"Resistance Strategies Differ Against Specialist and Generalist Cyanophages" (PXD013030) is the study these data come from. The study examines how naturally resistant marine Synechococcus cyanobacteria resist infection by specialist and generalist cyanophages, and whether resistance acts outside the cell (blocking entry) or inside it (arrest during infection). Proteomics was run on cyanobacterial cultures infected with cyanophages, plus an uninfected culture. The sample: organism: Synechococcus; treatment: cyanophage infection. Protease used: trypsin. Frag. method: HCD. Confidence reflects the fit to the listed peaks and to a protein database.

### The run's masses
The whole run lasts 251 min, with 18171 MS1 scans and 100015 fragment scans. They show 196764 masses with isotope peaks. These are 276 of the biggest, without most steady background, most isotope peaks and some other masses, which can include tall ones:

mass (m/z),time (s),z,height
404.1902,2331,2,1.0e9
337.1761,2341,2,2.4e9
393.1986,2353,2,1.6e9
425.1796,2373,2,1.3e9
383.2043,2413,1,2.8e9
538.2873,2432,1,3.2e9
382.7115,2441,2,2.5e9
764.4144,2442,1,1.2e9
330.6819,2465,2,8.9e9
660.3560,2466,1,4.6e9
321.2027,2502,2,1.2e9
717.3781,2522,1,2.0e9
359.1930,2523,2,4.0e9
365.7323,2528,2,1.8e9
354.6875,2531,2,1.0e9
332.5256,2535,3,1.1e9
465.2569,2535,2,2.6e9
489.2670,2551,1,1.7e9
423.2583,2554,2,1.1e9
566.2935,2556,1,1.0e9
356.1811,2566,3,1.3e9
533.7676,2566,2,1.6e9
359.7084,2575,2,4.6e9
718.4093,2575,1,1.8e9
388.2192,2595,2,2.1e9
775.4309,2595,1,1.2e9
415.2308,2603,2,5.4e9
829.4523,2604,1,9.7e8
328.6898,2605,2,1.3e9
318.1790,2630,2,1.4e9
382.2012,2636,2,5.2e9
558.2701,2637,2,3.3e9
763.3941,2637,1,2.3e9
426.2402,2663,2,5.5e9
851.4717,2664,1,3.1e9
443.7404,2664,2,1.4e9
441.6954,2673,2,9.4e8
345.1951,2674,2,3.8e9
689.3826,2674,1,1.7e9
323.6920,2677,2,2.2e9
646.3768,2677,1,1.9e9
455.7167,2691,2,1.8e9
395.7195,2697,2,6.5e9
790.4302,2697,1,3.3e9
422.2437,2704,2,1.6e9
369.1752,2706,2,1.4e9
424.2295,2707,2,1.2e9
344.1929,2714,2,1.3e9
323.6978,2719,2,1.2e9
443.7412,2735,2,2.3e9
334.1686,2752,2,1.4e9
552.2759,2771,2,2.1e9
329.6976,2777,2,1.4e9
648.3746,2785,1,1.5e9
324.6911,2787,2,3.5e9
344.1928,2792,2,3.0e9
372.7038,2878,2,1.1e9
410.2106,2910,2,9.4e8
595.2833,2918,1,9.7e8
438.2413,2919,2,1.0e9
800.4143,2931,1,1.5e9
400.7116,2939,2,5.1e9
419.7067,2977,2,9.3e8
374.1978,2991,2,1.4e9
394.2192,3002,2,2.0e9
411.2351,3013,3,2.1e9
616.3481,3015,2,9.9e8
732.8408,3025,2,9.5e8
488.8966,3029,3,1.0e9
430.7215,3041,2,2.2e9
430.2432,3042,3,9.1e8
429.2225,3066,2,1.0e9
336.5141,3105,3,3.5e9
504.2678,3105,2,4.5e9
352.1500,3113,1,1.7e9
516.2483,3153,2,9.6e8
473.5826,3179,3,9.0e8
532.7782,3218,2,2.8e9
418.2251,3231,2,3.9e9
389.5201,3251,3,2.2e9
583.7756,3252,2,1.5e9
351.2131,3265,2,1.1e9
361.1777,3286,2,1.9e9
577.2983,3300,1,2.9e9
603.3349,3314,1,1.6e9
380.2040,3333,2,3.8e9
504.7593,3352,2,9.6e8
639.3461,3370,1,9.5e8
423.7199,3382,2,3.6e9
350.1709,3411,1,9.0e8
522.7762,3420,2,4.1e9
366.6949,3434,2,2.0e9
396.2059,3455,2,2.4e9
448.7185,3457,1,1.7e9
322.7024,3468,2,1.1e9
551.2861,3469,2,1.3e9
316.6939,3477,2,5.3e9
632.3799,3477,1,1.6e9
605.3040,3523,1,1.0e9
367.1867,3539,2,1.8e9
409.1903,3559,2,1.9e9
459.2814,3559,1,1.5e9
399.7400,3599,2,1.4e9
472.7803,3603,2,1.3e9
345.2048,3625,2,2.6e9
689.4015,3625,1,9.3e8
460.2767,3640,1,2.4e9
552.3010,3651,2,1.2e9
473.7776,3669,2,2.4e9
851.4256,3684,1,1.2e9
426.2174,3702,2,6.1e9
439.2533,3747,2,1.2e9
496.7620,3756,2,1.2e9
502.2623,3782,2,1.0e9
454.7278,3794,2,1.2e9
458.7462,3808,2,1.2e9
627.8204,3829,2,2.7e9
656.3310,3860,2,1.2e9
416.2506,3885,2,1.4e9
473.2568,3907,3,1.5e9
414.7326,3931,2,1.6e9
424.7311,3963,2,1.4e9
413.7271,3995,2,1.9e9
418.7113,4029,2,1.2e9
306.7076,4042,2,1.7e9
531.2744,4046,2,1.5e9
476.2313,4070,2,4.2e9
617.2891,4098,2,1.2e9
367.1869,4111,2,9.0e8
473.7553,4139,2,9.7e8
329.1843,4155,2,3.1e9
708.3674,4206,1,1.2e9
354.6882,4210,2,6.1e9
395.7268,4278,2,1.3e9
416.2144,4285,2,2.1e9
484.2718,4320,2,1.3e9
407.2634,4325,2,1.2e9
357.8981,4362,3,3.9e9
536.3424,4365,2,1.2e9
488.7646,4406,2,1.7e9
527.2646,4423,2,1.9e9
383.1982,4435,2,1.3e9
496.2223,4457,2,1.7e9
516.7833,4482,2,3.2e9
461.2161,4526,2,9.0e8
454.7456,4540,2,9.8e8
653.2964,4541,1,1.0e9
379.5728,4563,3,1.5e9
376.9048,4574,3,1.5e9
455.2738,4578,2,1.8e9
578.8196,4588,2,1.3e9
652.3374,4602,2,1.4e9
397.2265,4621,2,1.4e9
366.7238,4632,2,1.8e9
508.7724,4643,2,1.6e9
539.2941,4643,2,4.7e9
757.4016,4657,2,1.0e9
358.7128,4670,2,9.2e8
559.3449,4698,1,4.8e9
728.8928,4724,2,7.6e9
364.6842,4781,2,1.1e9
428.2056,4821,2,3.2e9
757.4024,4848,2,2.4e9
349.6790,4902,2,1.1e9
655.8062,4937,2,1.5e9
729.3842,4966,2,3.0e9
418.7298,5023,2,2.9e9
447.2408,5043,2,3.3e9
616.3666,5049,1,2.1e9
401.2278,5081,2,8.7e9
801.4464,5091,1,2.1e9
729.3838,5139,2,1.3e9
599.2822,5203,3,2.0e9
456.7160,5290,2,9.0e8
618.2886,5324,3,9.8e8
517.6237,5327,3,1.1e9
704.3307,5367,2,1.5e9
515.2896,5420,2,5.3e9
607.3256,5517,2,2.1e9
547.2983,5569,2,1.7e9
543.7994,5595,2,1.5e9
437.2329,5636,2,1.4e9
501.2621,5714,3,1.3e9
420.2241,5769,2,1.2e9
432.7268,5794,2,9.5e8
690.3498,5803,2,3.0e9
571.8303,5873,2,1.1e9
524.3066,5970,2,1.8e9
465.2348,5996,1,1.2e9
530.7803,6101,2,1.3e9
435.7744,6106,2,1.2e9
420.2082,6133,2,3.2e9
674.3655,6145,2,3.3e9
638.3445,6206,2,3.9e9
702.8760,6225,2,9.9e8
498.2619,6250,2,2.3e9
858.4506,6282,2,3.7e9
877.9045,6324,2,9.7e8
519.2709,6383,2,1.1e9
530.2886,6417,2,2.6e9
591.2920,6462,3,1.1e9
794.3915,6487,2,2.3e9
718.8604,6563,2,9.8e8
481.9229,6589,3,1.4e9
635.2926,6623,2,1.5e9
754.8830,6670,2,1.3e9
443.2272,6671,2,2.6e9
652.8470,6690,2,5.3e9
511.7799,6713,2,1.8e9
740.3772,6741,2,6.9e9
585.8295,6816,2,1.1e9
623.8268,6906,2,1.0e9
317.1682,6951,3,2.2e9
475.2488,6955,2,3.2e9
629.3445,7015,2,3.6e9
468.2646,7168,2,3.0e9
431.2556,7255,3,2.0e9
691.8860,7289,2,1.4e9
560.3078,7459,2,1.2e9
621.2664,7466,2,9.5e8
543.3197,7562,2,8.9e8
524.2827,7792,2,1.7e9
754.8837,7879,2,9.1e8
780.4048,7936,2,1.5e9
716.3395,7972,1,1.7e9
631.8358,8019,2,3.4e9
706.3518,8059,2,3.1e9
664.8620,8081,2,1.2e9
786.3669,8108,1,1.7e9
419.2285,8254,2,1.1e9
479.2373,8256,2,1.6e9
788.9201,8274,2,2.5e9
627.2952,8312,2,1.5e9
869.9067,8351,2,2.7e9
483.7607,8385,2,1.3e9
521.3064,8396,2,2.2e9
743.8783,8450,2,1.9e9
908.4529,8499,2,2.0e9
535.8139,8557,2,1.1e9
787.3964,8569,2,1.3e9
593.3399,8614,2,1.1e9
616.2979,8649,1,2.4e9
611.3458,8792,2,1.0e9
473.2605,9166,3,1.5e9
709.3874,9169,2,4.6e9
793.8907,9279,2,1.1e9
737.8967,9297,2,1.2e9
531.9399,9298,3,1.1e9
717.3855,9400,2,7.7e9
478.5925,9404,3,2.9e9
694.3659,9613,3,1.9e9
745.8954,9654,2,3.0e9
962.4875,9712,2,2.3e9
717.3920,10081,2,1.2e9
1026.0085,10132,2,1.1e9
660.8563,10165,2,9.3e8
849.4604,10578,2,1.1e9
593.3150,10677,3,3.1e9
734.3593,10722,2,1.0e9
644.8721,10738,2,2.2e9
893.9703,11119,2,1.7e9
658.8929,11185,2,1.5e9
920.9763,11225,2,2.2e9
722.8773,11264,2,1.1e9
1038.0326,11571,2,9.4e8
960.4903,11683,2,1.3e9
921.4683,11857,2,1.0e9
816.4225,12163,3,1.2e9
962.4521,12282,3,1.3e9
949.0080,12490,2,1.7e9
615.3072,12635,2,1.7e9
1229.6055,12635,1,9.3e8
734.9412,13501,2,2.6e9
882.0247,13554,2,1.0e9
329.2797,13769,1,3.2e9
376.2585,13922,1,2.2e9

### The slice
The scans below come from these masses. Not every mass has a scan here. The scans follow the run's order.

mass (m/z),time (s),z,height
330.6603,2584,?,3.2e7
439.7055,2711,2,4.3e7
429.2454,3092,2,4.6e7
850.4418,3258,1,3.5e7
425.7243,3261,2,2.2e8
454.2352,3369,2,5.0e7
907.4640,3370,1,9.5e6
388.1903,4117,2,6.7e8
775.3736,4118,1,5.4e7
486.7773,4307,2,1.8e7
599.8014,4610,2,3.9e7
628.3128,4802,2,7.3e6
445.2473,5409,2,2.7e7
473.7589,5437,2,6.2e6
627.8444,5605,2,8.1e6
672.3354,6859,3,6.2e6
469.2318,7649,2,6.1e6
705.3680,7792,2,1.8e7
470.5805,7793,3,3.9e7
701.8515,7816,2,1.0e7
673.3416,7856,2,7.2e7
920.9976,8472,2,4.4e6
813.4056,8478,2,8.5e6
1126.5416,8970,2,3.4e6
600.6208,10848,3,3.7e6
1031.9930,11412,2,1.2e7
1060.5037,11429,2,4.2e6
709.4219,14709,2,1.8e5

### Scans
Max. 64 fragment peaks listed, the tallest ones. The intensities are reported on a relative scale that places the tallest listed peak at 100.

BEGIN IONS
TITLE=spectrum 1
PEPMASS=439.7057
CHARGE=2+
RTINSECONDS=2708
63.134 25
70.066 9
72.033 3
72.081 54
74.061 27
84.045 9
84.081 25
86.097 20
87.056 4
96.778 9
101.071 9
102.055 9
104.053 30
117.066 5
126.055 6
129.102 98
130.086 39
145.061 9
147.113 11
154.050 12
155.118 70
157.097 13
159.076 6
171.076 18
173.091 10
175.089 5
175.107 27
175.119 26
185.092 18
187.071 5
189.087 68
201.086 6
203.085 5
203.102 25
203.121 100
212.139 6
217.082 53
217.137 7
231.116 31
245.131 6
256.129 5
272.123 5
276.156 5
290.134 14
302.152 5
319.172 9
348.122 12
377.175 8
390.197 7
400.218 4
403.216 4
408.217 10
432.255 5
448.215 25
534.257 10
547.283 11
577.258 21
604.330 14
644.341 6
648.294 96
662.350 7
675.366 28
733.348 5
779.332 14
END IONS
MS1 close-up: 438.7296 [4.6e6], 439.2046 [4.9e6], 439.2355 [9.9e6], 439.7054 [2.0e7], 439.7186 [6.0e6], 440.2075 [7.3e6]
Candidate: VMAEASDR
Reliability: 0.99
Assignments: 203.121: a2, 648.294: y6, 72.081: imm(V), 231.116: b2, 104.053: imm(M), 175.119: y1, 448.215: y4, 577.258: y5, 779.332: y7, 84.045: imm(E-H2O), 102.055: imm(E), 377.175: y3, 272.123: int(AEA), 302.152: b3

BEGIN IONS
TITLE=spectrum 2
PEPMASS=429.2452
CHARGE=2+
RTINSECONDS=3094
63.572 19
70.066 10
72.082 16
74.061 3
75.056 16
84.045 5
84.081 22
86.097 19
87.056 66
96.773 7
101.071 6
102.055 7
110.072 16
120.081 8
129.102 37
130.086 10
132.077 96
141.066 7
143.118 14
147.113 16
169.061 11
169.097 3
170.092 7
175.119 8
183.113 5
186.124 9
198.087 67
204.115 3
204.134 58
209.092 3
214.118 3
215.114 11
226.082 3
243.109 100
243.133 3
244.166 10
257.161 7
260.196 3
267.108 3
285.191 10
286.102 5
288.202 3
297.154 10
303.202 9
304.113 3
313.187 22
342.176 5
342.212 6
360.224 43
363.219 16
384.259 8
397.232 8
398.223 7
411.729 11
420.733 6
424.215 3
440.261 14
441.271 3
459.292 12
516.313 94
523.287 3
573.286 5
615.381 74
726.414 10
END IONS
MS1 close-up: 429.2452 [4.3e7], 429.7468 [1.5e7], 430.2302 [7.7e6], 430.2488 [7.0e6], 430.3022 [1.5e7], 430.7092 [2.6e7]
Candidate: (+57.02)-GQVGVGVGK
Reliability: 0.75
Assignments: 243.109: b2, 516.313: y6, 615.381: y7, 87.056: a1, 204.134: y2, 360.224: y4, 129.102: y1-H2O, 84.081: imm(K-NH3), 313.187: int(VGVG), 147.113: y1, 72.082: imm(V), 459.292: y5, 215.114: a2, 285.191: y3-H2O, 130.086: y1-NH3, 726.414: y8-NH3, 186.124: y2-H2O, 303.202: y3, 342.212: y4-H2O, 420.733: prec-NH3^2+, 101.071: imm(Q), 84.045: imm(Q-NH3), 342.176: b3, 214.118: int(GVG), 226.082: b2-NH3

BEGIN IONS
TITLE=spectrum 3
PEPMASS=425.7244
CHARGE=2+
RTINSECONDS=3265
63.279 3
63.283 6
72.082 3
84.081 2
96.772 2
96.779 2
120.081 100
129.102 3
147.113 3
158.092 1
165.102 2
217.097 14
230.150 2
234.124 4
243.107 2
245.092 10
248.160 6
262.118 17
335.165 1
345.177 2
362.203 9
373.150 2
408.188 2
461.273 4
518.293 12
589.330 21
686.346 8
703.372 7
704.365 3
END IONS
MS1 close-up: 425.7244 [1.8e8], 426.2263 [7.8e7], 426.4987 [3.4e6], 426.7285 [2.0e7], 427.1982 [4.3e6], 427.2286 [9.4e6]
Candidate: FNAGVNTK
Reliability: 0.99
Assignments: 120.081: imm(F), 589.330: y6, 262.118: b2, 518.293: y5, 245.092: b2-NH3, 362.203: y3, 686.346: y7-NH3, 703.372: y7, 248.160: y2, 461.273: y4, 234.124: a2, 129.102: y1-H2O, 72.082: imm(V), 147.113: y1, 373.150: b4-NH3, 345.177: y3-NH3, 84.081: imm(K-NH3), 243.107: int(NAG), 230.150: y2-H2O

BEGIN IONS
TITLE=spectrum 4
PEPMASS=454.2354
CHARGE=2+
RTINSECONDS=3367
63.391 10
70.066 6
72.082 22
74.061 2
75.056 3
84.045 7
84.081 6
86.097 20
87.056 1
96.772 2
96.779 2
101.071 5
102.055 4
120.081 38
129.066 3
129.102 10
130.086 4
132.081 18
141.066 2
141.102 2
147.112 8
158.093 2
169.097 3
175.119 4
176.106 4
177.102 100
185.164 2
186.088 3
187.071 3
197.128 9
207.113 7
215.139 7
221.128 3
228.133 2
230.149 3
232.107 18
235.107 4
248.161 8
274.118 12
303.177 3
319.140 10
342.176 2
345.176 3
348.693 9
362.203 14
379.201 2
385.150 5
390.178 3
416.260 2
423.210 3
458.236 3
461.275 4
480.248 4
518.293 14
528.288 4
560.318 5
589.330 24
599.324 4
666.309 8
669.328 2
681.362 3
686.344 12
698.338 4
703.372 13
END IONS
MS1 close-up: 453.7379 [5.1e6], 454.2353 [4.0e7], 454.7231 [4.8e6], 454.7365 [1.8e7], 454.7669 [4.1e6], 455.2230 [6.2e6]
Compared with scan 3, this peptide measures about 57.02 Da heavier. Shared peaks include that scan's y1, y2, y3, y4, y5, y6 and y7. Shifted by that mass: scan 3's b2 to 319.140.
Candidate: (+57.02)-FNAGVNTK
Reliability: 0.90
Assignments: 177.102: a1, 120.081: imm(F), 589.330: y6, 72.082: imm(V), 362.203: y3, 518.293: y5, 703.372: y7, 686.344: y7-NH3, 129.102: y1-H2O, 319.140: b2, 248.161: y2, 147.112: y1, 84.081: imm(K-NH3), 101.071: int(AG-CO), 461.275: y4, 130.086: y1-NH3, 345.176: y3-NH3, 129.066: int(AG), 390.178: b3, 186.088: int(NA), 230.149: y2-H2O, 342.176: int(NAGV), 228.133: int(AGV), 74.061: imm(T), 158.093: int(NA-CO), 87.056: imm(N)

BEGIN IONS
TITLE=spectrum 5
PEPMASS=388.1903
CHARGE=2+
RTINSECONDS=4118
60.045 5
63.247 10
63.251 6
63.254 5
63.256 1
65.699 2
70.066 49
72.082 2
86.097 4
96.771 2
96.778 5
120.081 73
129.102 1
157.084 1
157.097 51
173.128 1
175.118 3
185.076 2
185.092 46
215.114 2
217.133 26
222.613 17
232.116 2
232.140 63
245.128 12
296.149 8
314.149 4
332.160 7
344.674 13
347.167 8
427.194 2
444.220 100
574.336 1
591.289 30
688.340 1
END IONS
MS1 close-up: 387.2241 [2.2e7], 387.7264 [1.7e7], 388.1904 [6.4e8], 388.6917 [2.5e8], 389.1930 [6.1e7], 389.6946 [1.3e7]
Candidate: SPFPDGR
Reliability: 0.99
Assignments: 444.220: y4, 120.081: imm(F), 232.140: y2, 157.097: a2, 70.066: imm(P), 185.092: b2, 591.289: y5, 217.133: int(PF-CO), 222.613: y4^2+, 344.674: y6^2+, 245.128: int(PF), 347.167: y3, 296.149: y5^2+, 332.160: b3, 60.045: a1, 314.149: b3-H2O, 175.118: y1, 427.194: y4-NH3, 215.114: y2-NH3, 688.340: y6

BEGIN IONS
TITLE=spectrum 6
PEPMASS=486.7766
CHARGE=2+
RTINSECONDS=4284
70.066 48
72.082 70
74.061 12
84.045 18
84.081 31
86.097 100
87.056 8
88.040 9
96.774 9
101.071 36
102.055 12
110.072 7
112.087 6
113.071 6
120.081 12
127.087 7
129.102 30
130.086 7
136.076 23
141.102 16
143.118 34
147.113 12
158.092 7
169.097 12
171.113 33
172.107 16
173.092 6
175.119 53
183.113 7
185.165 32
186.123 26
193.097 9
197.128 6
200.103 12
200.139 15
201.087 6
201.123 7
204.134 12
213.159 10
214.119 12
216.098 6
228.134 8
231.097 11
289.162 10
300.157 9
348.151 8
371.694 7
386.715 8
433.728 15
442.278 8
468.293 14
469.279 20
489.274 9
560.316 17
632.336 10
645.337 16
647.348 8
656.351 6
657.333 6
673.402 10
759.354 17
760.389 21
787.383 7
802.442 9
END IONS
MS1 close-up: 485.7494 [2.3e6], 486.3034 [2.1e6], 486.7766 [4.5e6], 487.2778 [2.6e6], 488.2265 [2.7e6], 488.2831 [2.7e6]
Candidate: VAELATVNR
Reliability: 0.99
Assignments: 86.097: imm(L/I), 72.082: imm(V), 175.119: y1, 143.118: a2, 171.113: b2, 84.045: imm(E-H2O), 560.316: y5, 102.055: imm(E), 74.061: imm(T), 673.402: y6, 289.162: y2, 489.274: y4, 300.157: b3, 802.442: y7, 87.056: imm(N), 158.092: y1-NH3, 112.087: imm(R-NH3)

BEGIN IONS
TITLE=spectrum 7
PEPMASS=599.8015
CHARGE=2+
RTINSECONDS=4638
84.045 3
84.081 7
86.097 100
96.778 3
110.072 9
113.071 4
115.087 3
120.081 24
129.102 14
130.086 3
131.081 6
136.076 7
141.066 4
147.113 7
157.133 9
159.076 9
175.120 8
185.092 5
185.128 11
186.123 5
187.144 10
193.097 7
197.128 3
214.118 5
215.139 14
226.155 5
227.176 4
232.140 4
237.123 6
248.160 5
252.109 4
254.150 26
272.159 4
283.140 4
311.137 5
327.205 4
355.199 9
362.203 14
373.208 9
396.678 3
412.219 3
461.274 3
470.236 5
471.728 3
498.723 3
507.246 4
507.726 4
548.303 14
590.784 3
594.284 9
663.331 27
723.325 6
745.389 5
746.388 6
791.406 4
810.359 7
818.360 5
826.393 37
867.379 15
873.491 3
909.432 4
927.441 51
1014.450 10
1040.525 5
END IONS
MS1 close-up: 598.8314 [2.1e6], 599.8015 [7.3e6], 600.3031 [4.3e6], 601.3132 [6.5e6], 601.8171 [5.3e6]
Candidate: GTITYDSVNTK
Reliability: 0.99
Assignments: 86.097: imm(L/I), 927.441: y8, 826.393: y7, 663.331: y6, 254.150: b3-H2O, 215.139: int(TI), 362.203: y3, 129.102: y1-H2O, 548.303: y5, 187.144: int(TI-CO), 159.076: b2, 355.199: b4-H2O, 373.208: b4, 147.113: y1, 84.081: imm(K-NH3), 136.076: imm(Y), 131.081: a2, 1040.525: y9, 214.118: int(VN), 186.123: int(VN-CO), 248.160: y2, 141.066: b2-H2O, 909.432: y8-H2O, 272.159: b3, 130.086: y1-NH3, 197.128: int(TI-H2O), 461.274: y4

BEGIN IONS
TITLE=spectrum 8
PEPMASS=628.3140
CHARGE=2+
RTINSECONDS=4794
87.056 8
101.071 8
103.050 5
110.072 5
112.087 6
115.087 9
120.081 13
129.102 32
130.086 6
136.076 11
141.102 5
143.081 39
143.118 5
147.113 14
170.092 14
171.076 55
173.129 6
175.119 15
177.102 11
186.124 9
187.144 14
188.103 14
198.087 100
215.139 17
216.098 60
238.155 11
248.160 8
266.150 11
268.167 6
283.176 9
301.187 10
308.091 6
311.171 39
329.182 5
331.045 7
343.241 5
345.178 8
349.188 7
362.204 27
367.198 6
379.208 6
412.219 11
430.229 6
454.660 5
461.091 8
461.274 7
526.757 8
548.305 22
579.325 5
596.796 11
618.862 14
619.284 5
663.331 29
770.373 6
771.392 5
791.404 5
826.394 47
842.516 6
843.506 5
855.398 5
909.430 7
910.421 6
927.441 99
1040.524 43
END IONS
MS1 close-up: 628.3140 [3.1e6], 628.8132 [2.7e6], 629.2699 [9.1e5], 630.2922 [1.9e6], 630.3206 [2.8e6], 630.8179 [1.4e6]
Relative to scan 7, this peptide measures about 57.02 Da heavier. Recurring here: scan 7's y2, y3, y4, y5, y6, y7, y8 and y9. Moved by the same mass: scan 7's b2 to 216.098, b3 to 329.182, b4 to 430.229.
Candidate: (+57.02)-GTITYDSVNTK
Reliability: 0.70
Assignments: 198.087: b2-H2O, 927.441: y8, 216.098: b2, 826.394: y7, 1040.524: y9, 311.171: b3-H2O, 129.102: y1-H2O, 663.331: y6, 362.204: y3, 548.305: y5, 215.139: int(TI), 147.113: y1, 187.144: int(TI-CO), 188.103: a2, 136.076: imm(Y), 412.219: b4-H2O, 301.187: a3, 87.056: a1, 248.160: y2, 345.178: y3-NH3, 461.274: y4, 909.430: y8-H2O, 910.421: y8-NH3, 430.229: b4, 130.086: y1-NH3, 329.182: b3

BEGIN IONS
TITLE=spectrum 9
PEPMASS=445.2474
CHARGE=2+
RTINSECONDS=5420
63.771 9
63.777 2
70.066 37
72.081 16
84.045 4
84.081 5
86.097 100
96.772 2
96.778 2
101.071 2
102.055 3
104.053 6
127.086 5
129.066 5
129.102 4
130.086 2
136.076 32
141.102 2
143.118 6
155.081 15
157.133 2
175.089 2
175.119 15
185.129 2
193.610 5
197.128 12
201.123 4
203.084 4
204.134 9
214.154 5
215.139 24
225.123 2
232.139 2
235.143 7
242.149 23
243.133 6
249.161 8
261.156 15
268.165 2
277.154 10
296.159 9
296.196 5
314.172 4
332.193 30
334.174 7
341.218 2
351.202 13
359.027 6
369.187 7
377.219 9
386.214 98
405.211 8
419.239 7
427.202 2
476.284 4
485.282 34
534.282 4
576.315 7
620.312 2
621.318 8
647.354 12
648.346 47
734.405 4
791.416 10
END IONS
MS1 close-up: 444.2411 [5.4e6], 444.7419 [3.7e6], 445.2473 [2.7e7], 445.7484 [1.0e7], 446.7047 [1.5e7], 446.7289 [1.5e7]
Candidate: AGLYVPGGR
Reliability: 0.95
Assignments: 86.097: imm(L/I), 386.214: y4, 648.346: y6, 70.066: imm(P), 485.282: y5, 136.076: imm(Y), 242.149: b3, 72.081: imm(V), 175.119: y1, 155.081: int(PG), 197.128: int(VP), 277.154: int(LY), 377.219: a4, 405.211: b4, 249.161: int(LY-CO), 334.174: int(GLY), 369.187: y4-NH3, 127.086: int(PG-CO), 129.066: b2, 193.610: y4^2+, 214.154: a3, 101.071: a2, 232.139: y2

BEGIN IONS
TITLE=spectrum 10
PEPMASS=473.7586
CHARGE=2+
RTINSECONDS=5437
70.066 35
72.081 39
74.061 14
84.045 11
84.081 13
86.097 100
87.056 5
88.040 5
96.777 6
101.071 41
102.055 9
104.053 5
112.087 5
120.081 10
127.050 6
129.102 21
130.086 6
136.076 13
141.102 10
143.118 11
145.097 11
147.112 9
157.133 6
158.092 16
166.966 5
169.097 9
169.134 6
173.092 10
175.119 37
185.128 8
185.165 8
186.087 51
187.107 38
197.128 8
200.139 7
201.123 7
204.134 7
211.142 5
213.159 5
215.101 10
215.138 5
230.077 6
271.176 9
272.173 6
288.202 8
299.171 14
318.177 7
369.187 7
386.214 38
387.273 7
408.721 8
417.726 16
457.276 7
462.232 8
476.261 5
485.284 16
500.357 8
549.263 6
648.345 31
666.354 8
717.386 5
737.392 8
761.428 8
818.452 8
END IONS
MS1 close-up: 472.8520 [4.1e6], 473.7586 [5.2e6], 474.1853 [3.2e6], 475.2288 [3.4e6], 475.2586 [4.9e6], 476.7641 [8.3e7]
Against scan 9, this peptide measures about 57.02 Da heavier. Shared peaks include that scan's y1, y4, y5 and y6. Moved by the same mass: scan 9's b2 to 186.087, b3 to 299.171, b4 to 462.232.
Candidate: (+57.02)-AGLYVPGGR
Reliability: 0.85
Assignments: 86.097: imm(L/I), 186.087: b2, 101.071: a1, 72.081: imm(V), 386.214: y4, 175.119: y1, 70.066: imm(P), 648.345: y6, 158.092: a2, 485.284: y5, 299.171: b3, 136.076: imm(Y), 271.176: a3, 197.128: int(VP), 761.428: y7, 462.232: b4, 818.452: y8, 369.187: y4-NH3, 169.134: int(VP-CO), 112.087: imm(R-NH3)

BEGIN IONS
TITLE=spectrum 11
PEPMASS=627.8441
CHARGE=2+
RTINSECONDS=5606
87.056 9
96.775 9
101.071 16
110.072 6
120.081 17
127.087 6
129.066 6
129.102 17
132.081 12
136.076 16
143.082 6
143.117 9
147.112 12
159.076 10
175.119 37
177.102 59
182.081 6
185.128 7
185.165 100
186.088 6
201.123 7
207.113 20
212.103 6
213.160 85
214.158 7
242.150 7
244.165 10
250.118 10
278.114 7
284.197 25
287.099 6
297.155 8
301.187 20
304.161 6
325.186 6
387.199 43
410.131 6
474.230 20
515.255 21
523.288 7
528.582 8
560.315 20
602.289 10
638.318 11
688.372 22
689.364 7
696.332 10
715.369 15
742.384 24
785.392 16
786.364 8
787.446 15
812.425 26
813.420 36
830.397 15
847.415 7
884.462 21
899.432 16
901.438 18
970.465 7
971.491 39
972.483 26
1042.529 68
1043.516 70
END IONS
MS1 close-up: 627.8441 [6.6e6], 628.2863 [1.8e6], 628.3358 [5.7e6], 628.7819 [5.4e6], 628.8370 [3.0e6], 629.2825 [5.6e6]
Candidate: VLASAANLQPDR
Reliability: 0.99
Assignments: 185.165: a2, 213.160: b2, 1042.529: y10, 387.199: y3, 971.491: y9, 175.119: y1, 813.420: y7, 284.197: b3, 742.384: y6, 515.255: y4, 884.462: y8, 101.071: imm(Q), 159.076: int(AS), 87.056: imm(N), 185.128: int(LA), 242.150: int(LQ), 143.082: int(AA), 186.088: int(AN)
Apparently also in the isolation window: IVAAADLQPSDR (2+), giving 474.230: y4, 602.289: y5, 715.369: y6, 830.397: y7, 901.438: y8, 1043.516: y10

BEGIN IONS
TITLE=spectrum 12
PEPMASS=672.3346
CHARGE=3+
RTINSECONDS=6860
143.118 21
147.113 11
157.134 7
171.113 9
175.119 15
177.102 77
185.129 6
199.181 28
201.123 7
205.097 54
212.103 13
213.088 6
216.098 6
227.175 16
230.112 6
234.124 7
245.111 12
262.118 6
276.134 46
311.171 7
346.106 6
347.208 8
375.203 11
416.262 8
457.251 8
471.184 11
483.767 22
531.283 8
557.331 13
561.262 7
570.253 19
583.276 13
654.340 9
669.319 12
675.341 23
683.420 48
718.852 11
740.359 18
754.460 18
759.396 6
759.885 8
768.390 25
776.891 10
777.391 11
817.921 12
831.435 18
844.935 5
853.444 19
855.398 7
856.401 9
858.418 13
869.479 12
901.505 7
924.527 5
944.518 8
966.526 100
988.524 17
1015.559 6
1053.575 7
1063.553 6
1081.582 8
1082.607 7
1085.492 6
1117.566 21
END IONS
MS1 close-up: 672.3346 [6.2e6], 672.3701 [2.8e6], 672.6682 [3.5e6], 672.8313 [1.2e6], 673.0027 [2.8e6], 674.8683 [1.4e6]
Candidate: unknown

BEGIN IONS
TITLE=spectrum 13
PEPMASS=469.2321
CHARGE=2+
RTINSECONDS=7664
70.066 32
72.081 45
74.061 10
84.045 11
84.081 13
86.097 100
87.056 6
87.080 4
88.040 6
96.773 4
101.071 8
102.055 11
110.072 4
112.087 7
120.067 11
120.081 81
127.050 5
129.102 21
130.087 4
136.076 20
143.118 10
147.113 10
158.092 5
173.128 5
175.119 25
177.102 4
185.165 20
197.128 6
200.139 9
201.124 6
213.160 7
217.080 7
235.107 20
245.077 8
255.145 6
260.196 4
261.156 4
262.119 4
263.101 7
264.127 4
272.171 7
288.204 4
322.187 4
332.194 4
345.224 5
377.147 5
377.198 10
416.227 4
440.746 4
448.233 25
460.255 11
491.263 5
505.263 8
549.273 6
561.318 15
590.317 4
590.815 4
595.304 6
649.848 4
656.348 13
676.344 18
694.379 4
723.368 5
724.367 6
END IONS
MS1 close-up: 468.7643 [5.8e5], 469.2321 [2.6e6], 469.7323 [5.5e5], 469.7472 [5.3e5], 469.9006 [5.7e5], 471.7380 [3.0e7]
Candidate: GGFDLAMAR
Reliability: 0.99
Assignments: 86.097: imm(L/I), 120.081: imm(F), 448.233: y4, 175.119: y1, 676.344: y6, 561.318: y5, 377.198: y3, 112.087: imm(R-NH3), 87.056: a2, 88.040: imm(D), 377.147: b4, 158.092: y1-NH3, 262.119: b3

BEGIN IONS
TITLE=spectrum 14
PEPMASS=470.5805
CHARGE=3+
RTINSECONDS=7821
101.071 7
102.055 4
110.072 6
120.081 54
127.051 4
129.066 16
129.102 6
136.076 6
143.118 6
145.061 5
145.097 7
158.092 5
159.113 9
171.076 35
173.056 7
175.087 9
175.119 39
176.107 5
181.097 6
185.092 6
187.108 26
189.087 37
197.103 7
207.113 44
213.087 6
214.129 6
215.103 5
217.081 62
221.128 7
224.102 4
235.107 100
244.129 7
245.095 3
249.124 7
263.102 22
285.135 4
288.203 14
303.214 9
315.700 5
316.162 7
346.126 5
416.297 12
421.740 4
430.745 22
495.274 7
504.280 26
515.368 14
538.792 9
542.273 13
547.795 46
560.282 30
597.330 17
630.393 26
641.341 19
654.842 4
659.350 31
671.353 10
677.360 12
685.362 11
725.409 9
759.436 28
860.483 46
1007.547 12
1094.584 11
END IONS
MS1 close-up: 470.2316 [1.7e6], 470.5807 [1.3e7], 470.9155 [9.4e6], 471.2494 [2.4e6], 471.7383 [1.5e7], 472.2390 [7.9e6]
Candidate: TDVSFTEDVLKR
Reliability: 0.99
Assignments: 235.107: int(SF), 217.081: b2, 120.081: imm(F), 547.795: y9^2+, 860.483: y7, 207.113: int(SF-CO), 175.119: y1, 189.087: a2, 759.436: y6, 630.393: y5, 504.280: y8^2+, 187.108: int(VS), 430.745: y7^2+, 597.330: y10^2+, 515.368: y4, 416.297: y3, 1007.547: y8, 1094.584: y9, 538.792: y9-H2O^2+, 159.113: int(VS-CO), 303.214: y2, 495.274: y8-H2O^2+, 249.124: int(FT), 221.128: int(FT-CO), 215.103: int(DV), 315.700: y5^2+, 158.092: y1-NH3, 346.126: int(TED), 421.740: y7-H2O^2+, 102.055: imm(E), 654.842: y11^2+

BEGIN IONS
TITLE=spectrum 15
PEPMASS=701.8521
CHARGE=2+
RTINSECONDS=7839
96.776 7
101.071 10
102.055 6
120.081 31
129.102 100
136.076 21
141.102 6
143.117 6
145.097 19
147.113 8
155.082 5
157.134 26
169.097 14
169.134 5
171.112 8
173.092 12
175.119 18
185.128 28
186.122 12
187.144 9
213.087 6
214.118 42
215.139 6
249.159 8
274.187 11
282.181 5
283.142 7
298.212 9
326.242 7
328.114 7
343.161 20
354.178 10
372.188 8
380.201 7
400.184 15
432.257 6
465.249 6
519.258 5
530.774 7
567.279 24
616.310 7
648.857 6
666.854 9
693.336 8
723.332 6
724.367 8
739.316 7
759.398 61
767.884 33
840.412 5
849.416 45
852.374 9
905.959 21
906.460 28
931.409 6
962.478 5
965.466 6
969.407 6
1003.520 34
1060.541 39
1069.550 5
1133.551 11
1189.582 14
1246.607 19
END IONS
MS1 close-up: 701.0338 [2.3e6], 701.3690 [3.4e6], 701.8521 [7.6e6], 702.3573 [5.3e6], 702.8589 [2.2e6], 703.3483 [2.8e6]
Candidate: (+57.02)-VGEGPFPTELSGR
Reliability: 0.85
Assignments: 129.102: a1, 759.398: y7, 214.118: b2, 1060.541: y10, 1003.520: y9, 120.081: imm(F), 906.460: y8, 343.161: b3, 1246.607: y12, 175.119: y1, 400.184: b4, 1189.582: y11, 186.122: a2, 372.188: a4, 693.336: prec-NH3^2+, 530.774: y10^2+, 380.201: y7^2+, 432.257: y4, 102.055: imm(E), 155.082: int(GP)

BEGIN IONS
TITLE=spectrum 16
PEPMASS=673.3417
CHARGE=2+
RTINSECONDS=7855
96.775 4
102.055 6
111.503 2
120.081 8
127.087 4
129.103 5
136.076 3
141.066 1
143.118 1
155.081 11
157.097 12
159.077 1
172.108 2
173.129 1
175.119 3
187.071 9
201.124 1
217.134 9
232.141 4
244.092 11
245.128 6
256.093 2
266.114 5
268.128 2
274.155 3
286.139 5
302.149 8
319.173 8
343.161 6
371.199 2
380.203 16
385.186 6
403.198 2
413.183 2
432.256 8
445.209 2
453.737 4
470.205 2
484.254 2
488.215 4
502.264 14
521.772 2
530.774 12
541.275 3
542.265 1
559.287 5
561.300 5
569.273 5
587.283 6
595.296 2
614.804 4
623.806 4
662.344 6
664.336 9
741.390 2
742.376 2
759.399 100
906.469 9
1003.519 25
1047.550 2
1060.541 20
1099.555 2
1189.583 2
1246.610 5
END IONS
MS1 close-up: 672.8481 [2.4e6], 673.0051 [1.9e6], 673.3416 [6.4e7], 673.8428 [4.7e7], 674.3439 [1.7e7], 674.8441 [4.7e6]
Against scan 15, this peptide measures about 57.02 Da lighter. Shared peaks include scan 15's y7, y7^2+, y8, y9, y10, y10^2+, y11 and y12. Shifted by that mass: that scan's b2 to 157.097, b3 to 286.139, b4 to 343.161.
Candidate: VGEGPFPTELSGR
Reliability: 0.99
Assignments: 759.399: y7, 1003.519: y9, 1060.541: y10, 380.203: y7^2+, 502.264: y9^2+, 530.774: y10^2+, 157.097: b2, 155.081: int(GP), 244.092: int(GEG), 906.469: y8, 187.071: int(GE), 217.134: int(PF-CO), 664.336: prec-H2O^2+, 120.081: imm(F), 302.149: y3-NH3, 319.173: y3, 432.256: y4, 587.283: b6, 343.161: b4, 245.128: int(PF), 102.055: imm(E), 662.344: y6, 559.287: a6, 286.139: b3, 569.273: b6-H2O, 1246.610: y12, 561.300: y5, 129.103: a2, 127.087: int(GP-CO), 623.806: y12^2+, 232.141: y2, 453.737: y8^2+, 614.804: y12-H2O^2+, 175.119: y1, 741.390: y7-H2O, 371.199: y7-H2O^2+, 268.128: b3-H2O, 1189.583: y11, 742.376: y7-NH3, 521.772: y10-H2O^2+, 595.296: y11^2+, 173.129: int(LS-CO), 201.124: int(LS), 159.077: int(GE-CO)

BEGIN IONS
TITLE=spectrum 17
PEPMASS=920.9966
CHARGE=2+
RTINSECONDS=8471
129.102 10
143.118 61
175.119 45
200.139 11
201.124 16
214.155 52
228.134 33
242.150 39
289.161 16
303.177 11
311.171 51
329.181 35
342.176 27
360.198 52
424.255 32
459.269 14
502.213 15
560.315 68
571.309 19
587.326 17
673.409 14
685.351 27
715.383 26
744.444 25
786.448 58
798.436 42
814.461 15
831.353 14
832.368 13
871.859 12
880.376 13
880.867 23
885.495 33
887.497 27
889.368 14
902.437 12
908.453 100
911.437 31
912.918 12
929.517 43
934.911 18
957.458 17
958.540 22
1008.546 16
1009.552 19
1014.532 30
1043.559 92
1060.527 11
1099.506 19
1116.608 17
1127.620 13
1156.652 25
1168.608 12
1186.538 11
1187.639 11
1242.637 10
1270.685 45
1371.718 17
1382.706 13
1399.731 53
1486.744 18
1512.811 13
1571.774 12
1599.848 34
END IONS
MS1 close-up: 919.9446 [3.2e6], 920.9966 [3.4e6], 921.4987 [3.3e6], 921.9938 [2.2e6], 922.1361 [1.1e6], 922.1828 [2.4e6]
Candidate: (+57.02)-LASIENINGQAITVANR
Reliability: 0.70
Assignments: 1043.559: y10, 560.315: y5, 143.118: a1, 1399.731: y13, 360.198: y3, 214.155: a2, 311.171: b3-H2O, 1270.685: y12, 175.119: y1, 929.517: y9, 798.436: b7, 242.150: b2, 329.181: b3, 1599.848: y15, 228.134: int(NI), 424.255: b4-H2O, 342.176: int(NIN), 685.351: b6, 1156.652: y11, 744.444: y7, 571.309: b5, 201.124: int(SI), 289.161: y2, 459.269: y4, 1512.811: y14, 200.139: int(NI-CO)

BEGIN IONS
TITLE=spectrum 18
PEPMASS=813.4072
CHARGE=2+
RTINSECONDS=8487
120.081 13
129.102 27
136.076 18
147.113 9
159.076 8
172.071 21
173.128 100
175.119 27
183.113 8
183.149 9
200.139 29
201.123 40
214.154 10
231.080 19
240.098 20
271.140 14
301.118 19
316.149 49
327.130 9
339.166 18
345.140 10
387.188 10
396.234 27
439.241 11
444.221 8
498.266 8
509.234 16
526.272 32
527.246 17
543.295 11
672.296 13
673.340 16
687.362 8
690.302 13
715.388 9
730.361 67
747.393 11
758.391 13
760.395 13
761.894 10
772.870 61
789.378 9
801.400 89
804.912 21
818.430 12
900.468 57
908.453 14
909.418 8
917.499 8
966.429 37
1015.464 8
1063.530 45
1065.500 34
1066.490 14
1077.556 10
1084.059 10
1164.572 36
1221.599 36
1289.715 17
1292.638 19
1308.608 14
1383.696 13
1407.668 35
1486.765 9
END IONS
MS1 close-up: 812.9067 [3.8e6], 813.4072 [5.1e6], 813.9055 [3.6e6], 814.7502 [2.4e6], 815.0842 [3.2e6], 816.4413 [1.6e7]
Candidate: not identified

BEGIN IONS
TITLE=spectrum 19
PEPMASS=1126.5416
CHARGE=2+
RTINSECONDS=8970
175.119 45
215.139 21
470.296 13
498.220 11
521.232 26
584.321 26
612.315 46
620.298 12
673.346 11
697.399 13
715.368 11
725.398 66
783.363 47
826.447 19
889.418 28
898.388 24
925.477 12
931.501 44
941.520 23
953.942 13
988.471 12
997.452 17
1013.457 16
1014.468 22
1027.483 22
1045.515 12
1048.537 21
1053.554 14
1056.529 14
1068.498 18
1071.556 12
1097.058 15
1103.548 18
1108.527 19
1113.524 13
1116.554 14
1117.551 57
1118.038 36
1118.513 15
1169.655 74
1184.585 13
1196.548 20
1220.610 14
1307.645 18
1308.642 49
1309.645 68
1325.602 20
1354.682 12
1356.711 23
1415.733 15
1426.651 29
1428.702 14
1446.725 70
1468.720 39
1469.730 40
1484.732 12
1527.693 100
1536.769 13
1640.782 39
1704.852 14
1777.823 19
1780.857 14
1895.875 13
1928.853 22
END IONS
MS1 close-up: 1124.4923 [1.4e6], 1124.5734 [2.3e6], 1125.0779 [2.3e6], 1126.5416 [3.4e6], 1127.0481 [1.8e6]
Candidate: VVFEHITTEQAVDYVGSSDR
Reliability: 0.99
Assignments: 1527.693: y14, 725.398: b6, 1117.551: prec-H2O^2+, 783.363: y7, 612.315: b5, 175.119: y1, 1469.730: b13, 1640.782: y15, 1118.038: prec-NH3^2+, 1426.651: y13, 889.418: y16^2+, 584.321: a5, 521.232: y5, 898.388: y8, 1027.483: y18^2+, 215.139: int(IT), 1196.548: y11, 1325.602: y12, 1777.823: y16, 826.447: b7, 1068.498: y10, 997.452: y9, 1056.529: b9, 1184.585: b10, 953.942: y17^2+, 697.399: a6, 620.298: y6, 1354.682: b12

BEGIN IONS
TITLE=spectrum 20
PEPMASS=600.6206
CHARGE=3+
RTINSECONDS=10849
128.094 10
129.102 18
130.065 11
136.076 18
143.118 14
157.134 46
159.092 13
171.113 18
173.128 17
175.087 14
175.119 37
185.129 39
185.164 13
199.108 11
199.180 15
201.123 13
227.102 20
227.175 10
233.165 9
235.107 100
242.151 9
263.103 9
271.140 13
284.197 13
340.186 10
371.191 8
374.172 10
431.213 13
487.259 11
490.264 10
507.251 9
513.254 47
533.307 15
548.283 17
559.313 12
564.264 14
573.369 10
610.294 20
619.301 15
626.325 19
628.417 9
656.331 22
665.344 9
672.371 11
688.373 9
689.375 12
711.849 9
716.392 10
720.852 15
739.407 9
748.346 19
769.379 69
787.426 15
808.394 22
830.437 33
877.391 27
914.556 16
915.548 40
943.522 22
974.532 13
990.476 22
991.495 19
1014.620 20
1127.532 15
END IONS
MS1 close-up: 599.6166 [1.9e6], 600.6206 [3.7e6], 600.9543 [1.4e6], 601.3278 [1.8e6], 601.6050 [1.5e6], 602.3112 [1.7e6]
Candidate: DFPELAHLEESELDR
Reliability: 0.99
Assignments: 235.107: a2, 769.379: y13^2+, 513.254: y13^3+, 175.119: y1, 877.391: y7, 656.331: y11^2+, 990.476: y8, 748.346: y6, 548.283: int(PELAH), 1127.532: y9, 720.852: y12^2+, 619.301: y5, 564.264: y9^2+, 340.186: int(PEL), 374.172: int(FPE), 263.103: b2, 711.849: y12-H2O^2+

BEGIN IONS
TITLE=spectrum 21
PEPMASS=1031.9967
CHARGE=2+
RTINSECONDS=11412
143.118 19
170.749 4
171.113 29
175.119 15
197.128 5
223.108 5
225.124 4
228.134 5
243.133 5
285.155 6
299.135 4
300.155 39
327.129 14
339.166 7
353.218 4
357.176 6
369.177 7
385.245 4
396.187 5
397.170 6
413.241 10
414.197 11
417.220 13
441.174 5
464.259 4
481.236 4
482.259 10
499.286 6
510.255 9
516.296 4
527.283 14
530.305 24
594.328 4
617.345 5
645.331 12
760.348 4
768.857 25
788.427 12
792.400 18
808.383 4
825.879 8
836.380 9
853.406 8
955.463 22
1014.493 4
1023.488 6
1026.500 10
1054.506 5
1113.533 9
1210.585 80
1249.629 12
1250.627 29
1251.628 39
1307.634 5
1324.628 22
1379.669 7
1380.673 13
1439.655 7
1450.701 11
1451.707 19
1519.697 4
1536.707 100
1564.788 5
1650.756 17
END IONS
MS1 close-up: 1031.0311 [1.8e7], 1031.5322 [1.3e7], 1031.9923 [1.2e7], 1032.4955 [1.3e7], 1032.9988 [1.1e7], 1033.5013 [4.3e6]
Candidate: GLELNPDNPSAYFDLGNAR
Reliability: 0.99
Assignments: 1536.707: y14, 1210.585: y11, 300.155: b3, 171.113: b2, 768.857: y14^2+, 530.305: y5, 955.463: y8, 1324.628: y12, 143.118: a2, 792.400: y7, 1650.756: y15, 175.119: y1, 327.129: int(NPD), 527.283: b5, 417.220: y4, 645.331: y6, 413.241: b4, 1026.500: y9, 836.380: b8-NH3, 1113.533: y10, 510.255: b5-NH3, 853.406: b8, 825.879: y15^2+, 1439.655: y13, 339.166: int(ELN-H2O), 357.176: int(ELN), 499.286: a5, 285.155: int(LGN), 1023.488: prec-NH3^2+, 243.133: int(LE), 228.134: int(LN), 441.174: int(NPDN), 385.245: a4, 760.348: y14-NH3^2+, 299.135: int(NPS), 225.124: int(LE-H2O)

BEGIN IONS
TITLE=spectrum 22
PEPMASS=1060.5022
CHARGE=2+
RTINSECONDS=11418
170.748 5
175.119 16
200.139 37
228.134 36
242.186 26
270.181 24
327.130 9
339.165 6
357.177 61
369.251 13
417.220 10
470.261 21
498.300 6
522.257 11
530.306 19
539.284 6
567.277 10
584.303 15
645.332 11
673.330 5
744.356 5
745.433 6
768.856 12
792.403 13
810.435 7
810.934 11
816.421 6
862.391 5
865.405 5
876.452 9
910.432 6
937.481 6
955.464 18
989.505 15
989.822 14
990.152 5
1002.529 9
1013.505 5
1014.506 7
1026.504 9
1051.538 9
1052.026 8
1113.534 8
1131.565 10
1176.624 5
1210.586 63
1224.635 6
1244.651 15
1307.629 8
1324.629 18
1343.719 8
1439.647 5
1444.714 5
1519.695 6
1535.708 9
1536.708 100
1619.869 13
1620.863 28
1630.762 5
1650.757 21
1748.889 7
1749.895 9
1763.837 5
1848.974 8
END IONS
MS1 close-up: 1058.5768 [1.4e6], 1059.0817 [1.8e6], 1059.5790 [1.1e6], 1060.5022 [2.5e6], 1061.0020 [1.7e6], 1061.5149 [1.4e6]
Against scan 21, this peptide measures about 57.01 Da heavier. Shared peaks include scan 21's y9, y10, y11, y12, y13, y14, y14^2+ and y15. Moved by the same mass: that scan's b4 to 470.261, b5 to 584.303, b8 to 910.432.
Candidate: (+57.02)-GLELNPDNPSAYFDLGNAR
Reliability: 0.65
Assignments: 1536.708: y14, 1210.586: y11, 357.177: b3, 200.139: a2, 228.134: b2, 470.261: b4, 1650.757: y15, 530.306: y5, 955.464: y8, 1324.629: y12, 175.119: y1, 584.303: b5, 792.403: y7, 768.856: y14^2+, 645.332: y6, 417.220: y4, 567.277: b5-NH3, 327.130: int(NPD), 1026.504: y9, 1113.534: y10, 339.165: b3-H2O, 910.432: b8, 1519.695: y14-NH3, 1439.647: y13, 1763.837: y16

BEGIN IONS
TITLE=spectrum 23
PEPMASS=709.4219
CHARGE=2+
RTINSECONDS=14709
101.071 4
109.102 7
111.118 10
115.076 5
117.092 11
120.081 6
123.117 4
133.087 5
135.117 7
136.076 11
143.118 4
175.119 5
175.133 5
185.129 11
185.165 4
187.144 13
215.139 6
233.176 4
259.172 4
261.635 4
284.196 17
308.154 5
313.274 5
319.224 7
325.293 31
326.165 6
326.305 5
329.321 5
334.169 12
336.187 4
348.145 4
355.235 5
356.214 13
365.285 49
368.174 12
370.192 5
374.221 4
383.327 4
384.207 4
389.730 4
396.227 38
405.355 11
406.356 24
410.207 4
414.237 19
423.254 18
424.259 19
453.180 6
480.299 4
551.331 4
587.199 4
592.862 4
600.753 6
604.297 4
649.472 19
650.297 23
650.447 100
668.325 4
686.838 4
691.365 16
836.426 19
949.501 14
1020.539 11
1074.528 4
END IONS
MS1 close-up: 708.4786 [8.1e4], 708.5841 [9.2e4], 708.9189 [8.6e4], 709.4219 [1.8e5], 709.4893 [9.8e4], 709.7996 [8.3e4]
Candidate: LAVIAIGYADGVVR with an M+1 precursor
Reliability: 0.55
Assignments: 836.426: y8, 284.196: b3, 949.501: y9, 1020.539: y10, 185.129: b2, 136.076: imm(Y), 175.119: y1, 410.207: y8-NH3^2+

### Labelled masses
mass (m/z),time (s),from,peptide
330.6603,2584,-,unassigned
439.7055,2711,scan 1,VMAEASDR
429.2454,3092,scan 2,(+57.02)-GQVGVGVGK (uncertain)
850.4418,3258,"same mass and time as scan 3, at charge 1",FNAGVNTK
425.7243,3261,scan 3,FNAGVNTK
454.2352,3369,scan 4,(+57.02)-FNAGVNTK
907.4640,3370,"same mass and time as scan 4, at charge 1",(+57.02)-FNAGVNTK
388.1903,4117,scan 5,SPFPDGR
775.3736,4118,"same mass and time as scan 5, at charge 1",SPFPDGR
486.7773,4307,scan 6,VAELATVNR
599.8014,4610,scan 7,GTITYDSVNTK
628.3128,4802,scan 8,(+57.02)-GTITYDSVNTK (uncertain)
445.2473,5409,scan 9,AGLYVPGGR
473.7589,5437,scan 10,(+57.02)-AGLYVPGGR
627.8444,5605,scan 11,VLASAANLQPDR
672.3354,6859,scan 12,unassigned
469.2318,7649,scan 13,GGFDLAMAR
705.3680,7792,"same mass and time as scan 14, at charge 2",TDVSFTEDVLKR
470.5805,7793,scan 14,TDVSFTEDVLKR
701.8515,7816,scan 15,(+57.02)-VGEGPFPTELSGR
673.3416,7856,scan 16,VGEGPFPTELSGR
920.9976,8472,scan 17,(+57.02)-LASIENINGQAITVANR (uncertain)
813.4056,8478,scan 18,unassigned
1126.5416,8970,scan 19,VVFEHITTEQAVDYVGSSDR
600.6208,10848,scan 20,DFPELAHLEESELDR
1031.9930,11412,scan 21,GLELNPDNPSAYFDLGNAR
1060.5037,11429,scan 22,(+57.02)-GLELNPDNPSAYFDLGNAR (uncertain)
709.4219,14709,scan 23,LAVIAIGYADGVVR with an M+1 precursor (uncertain)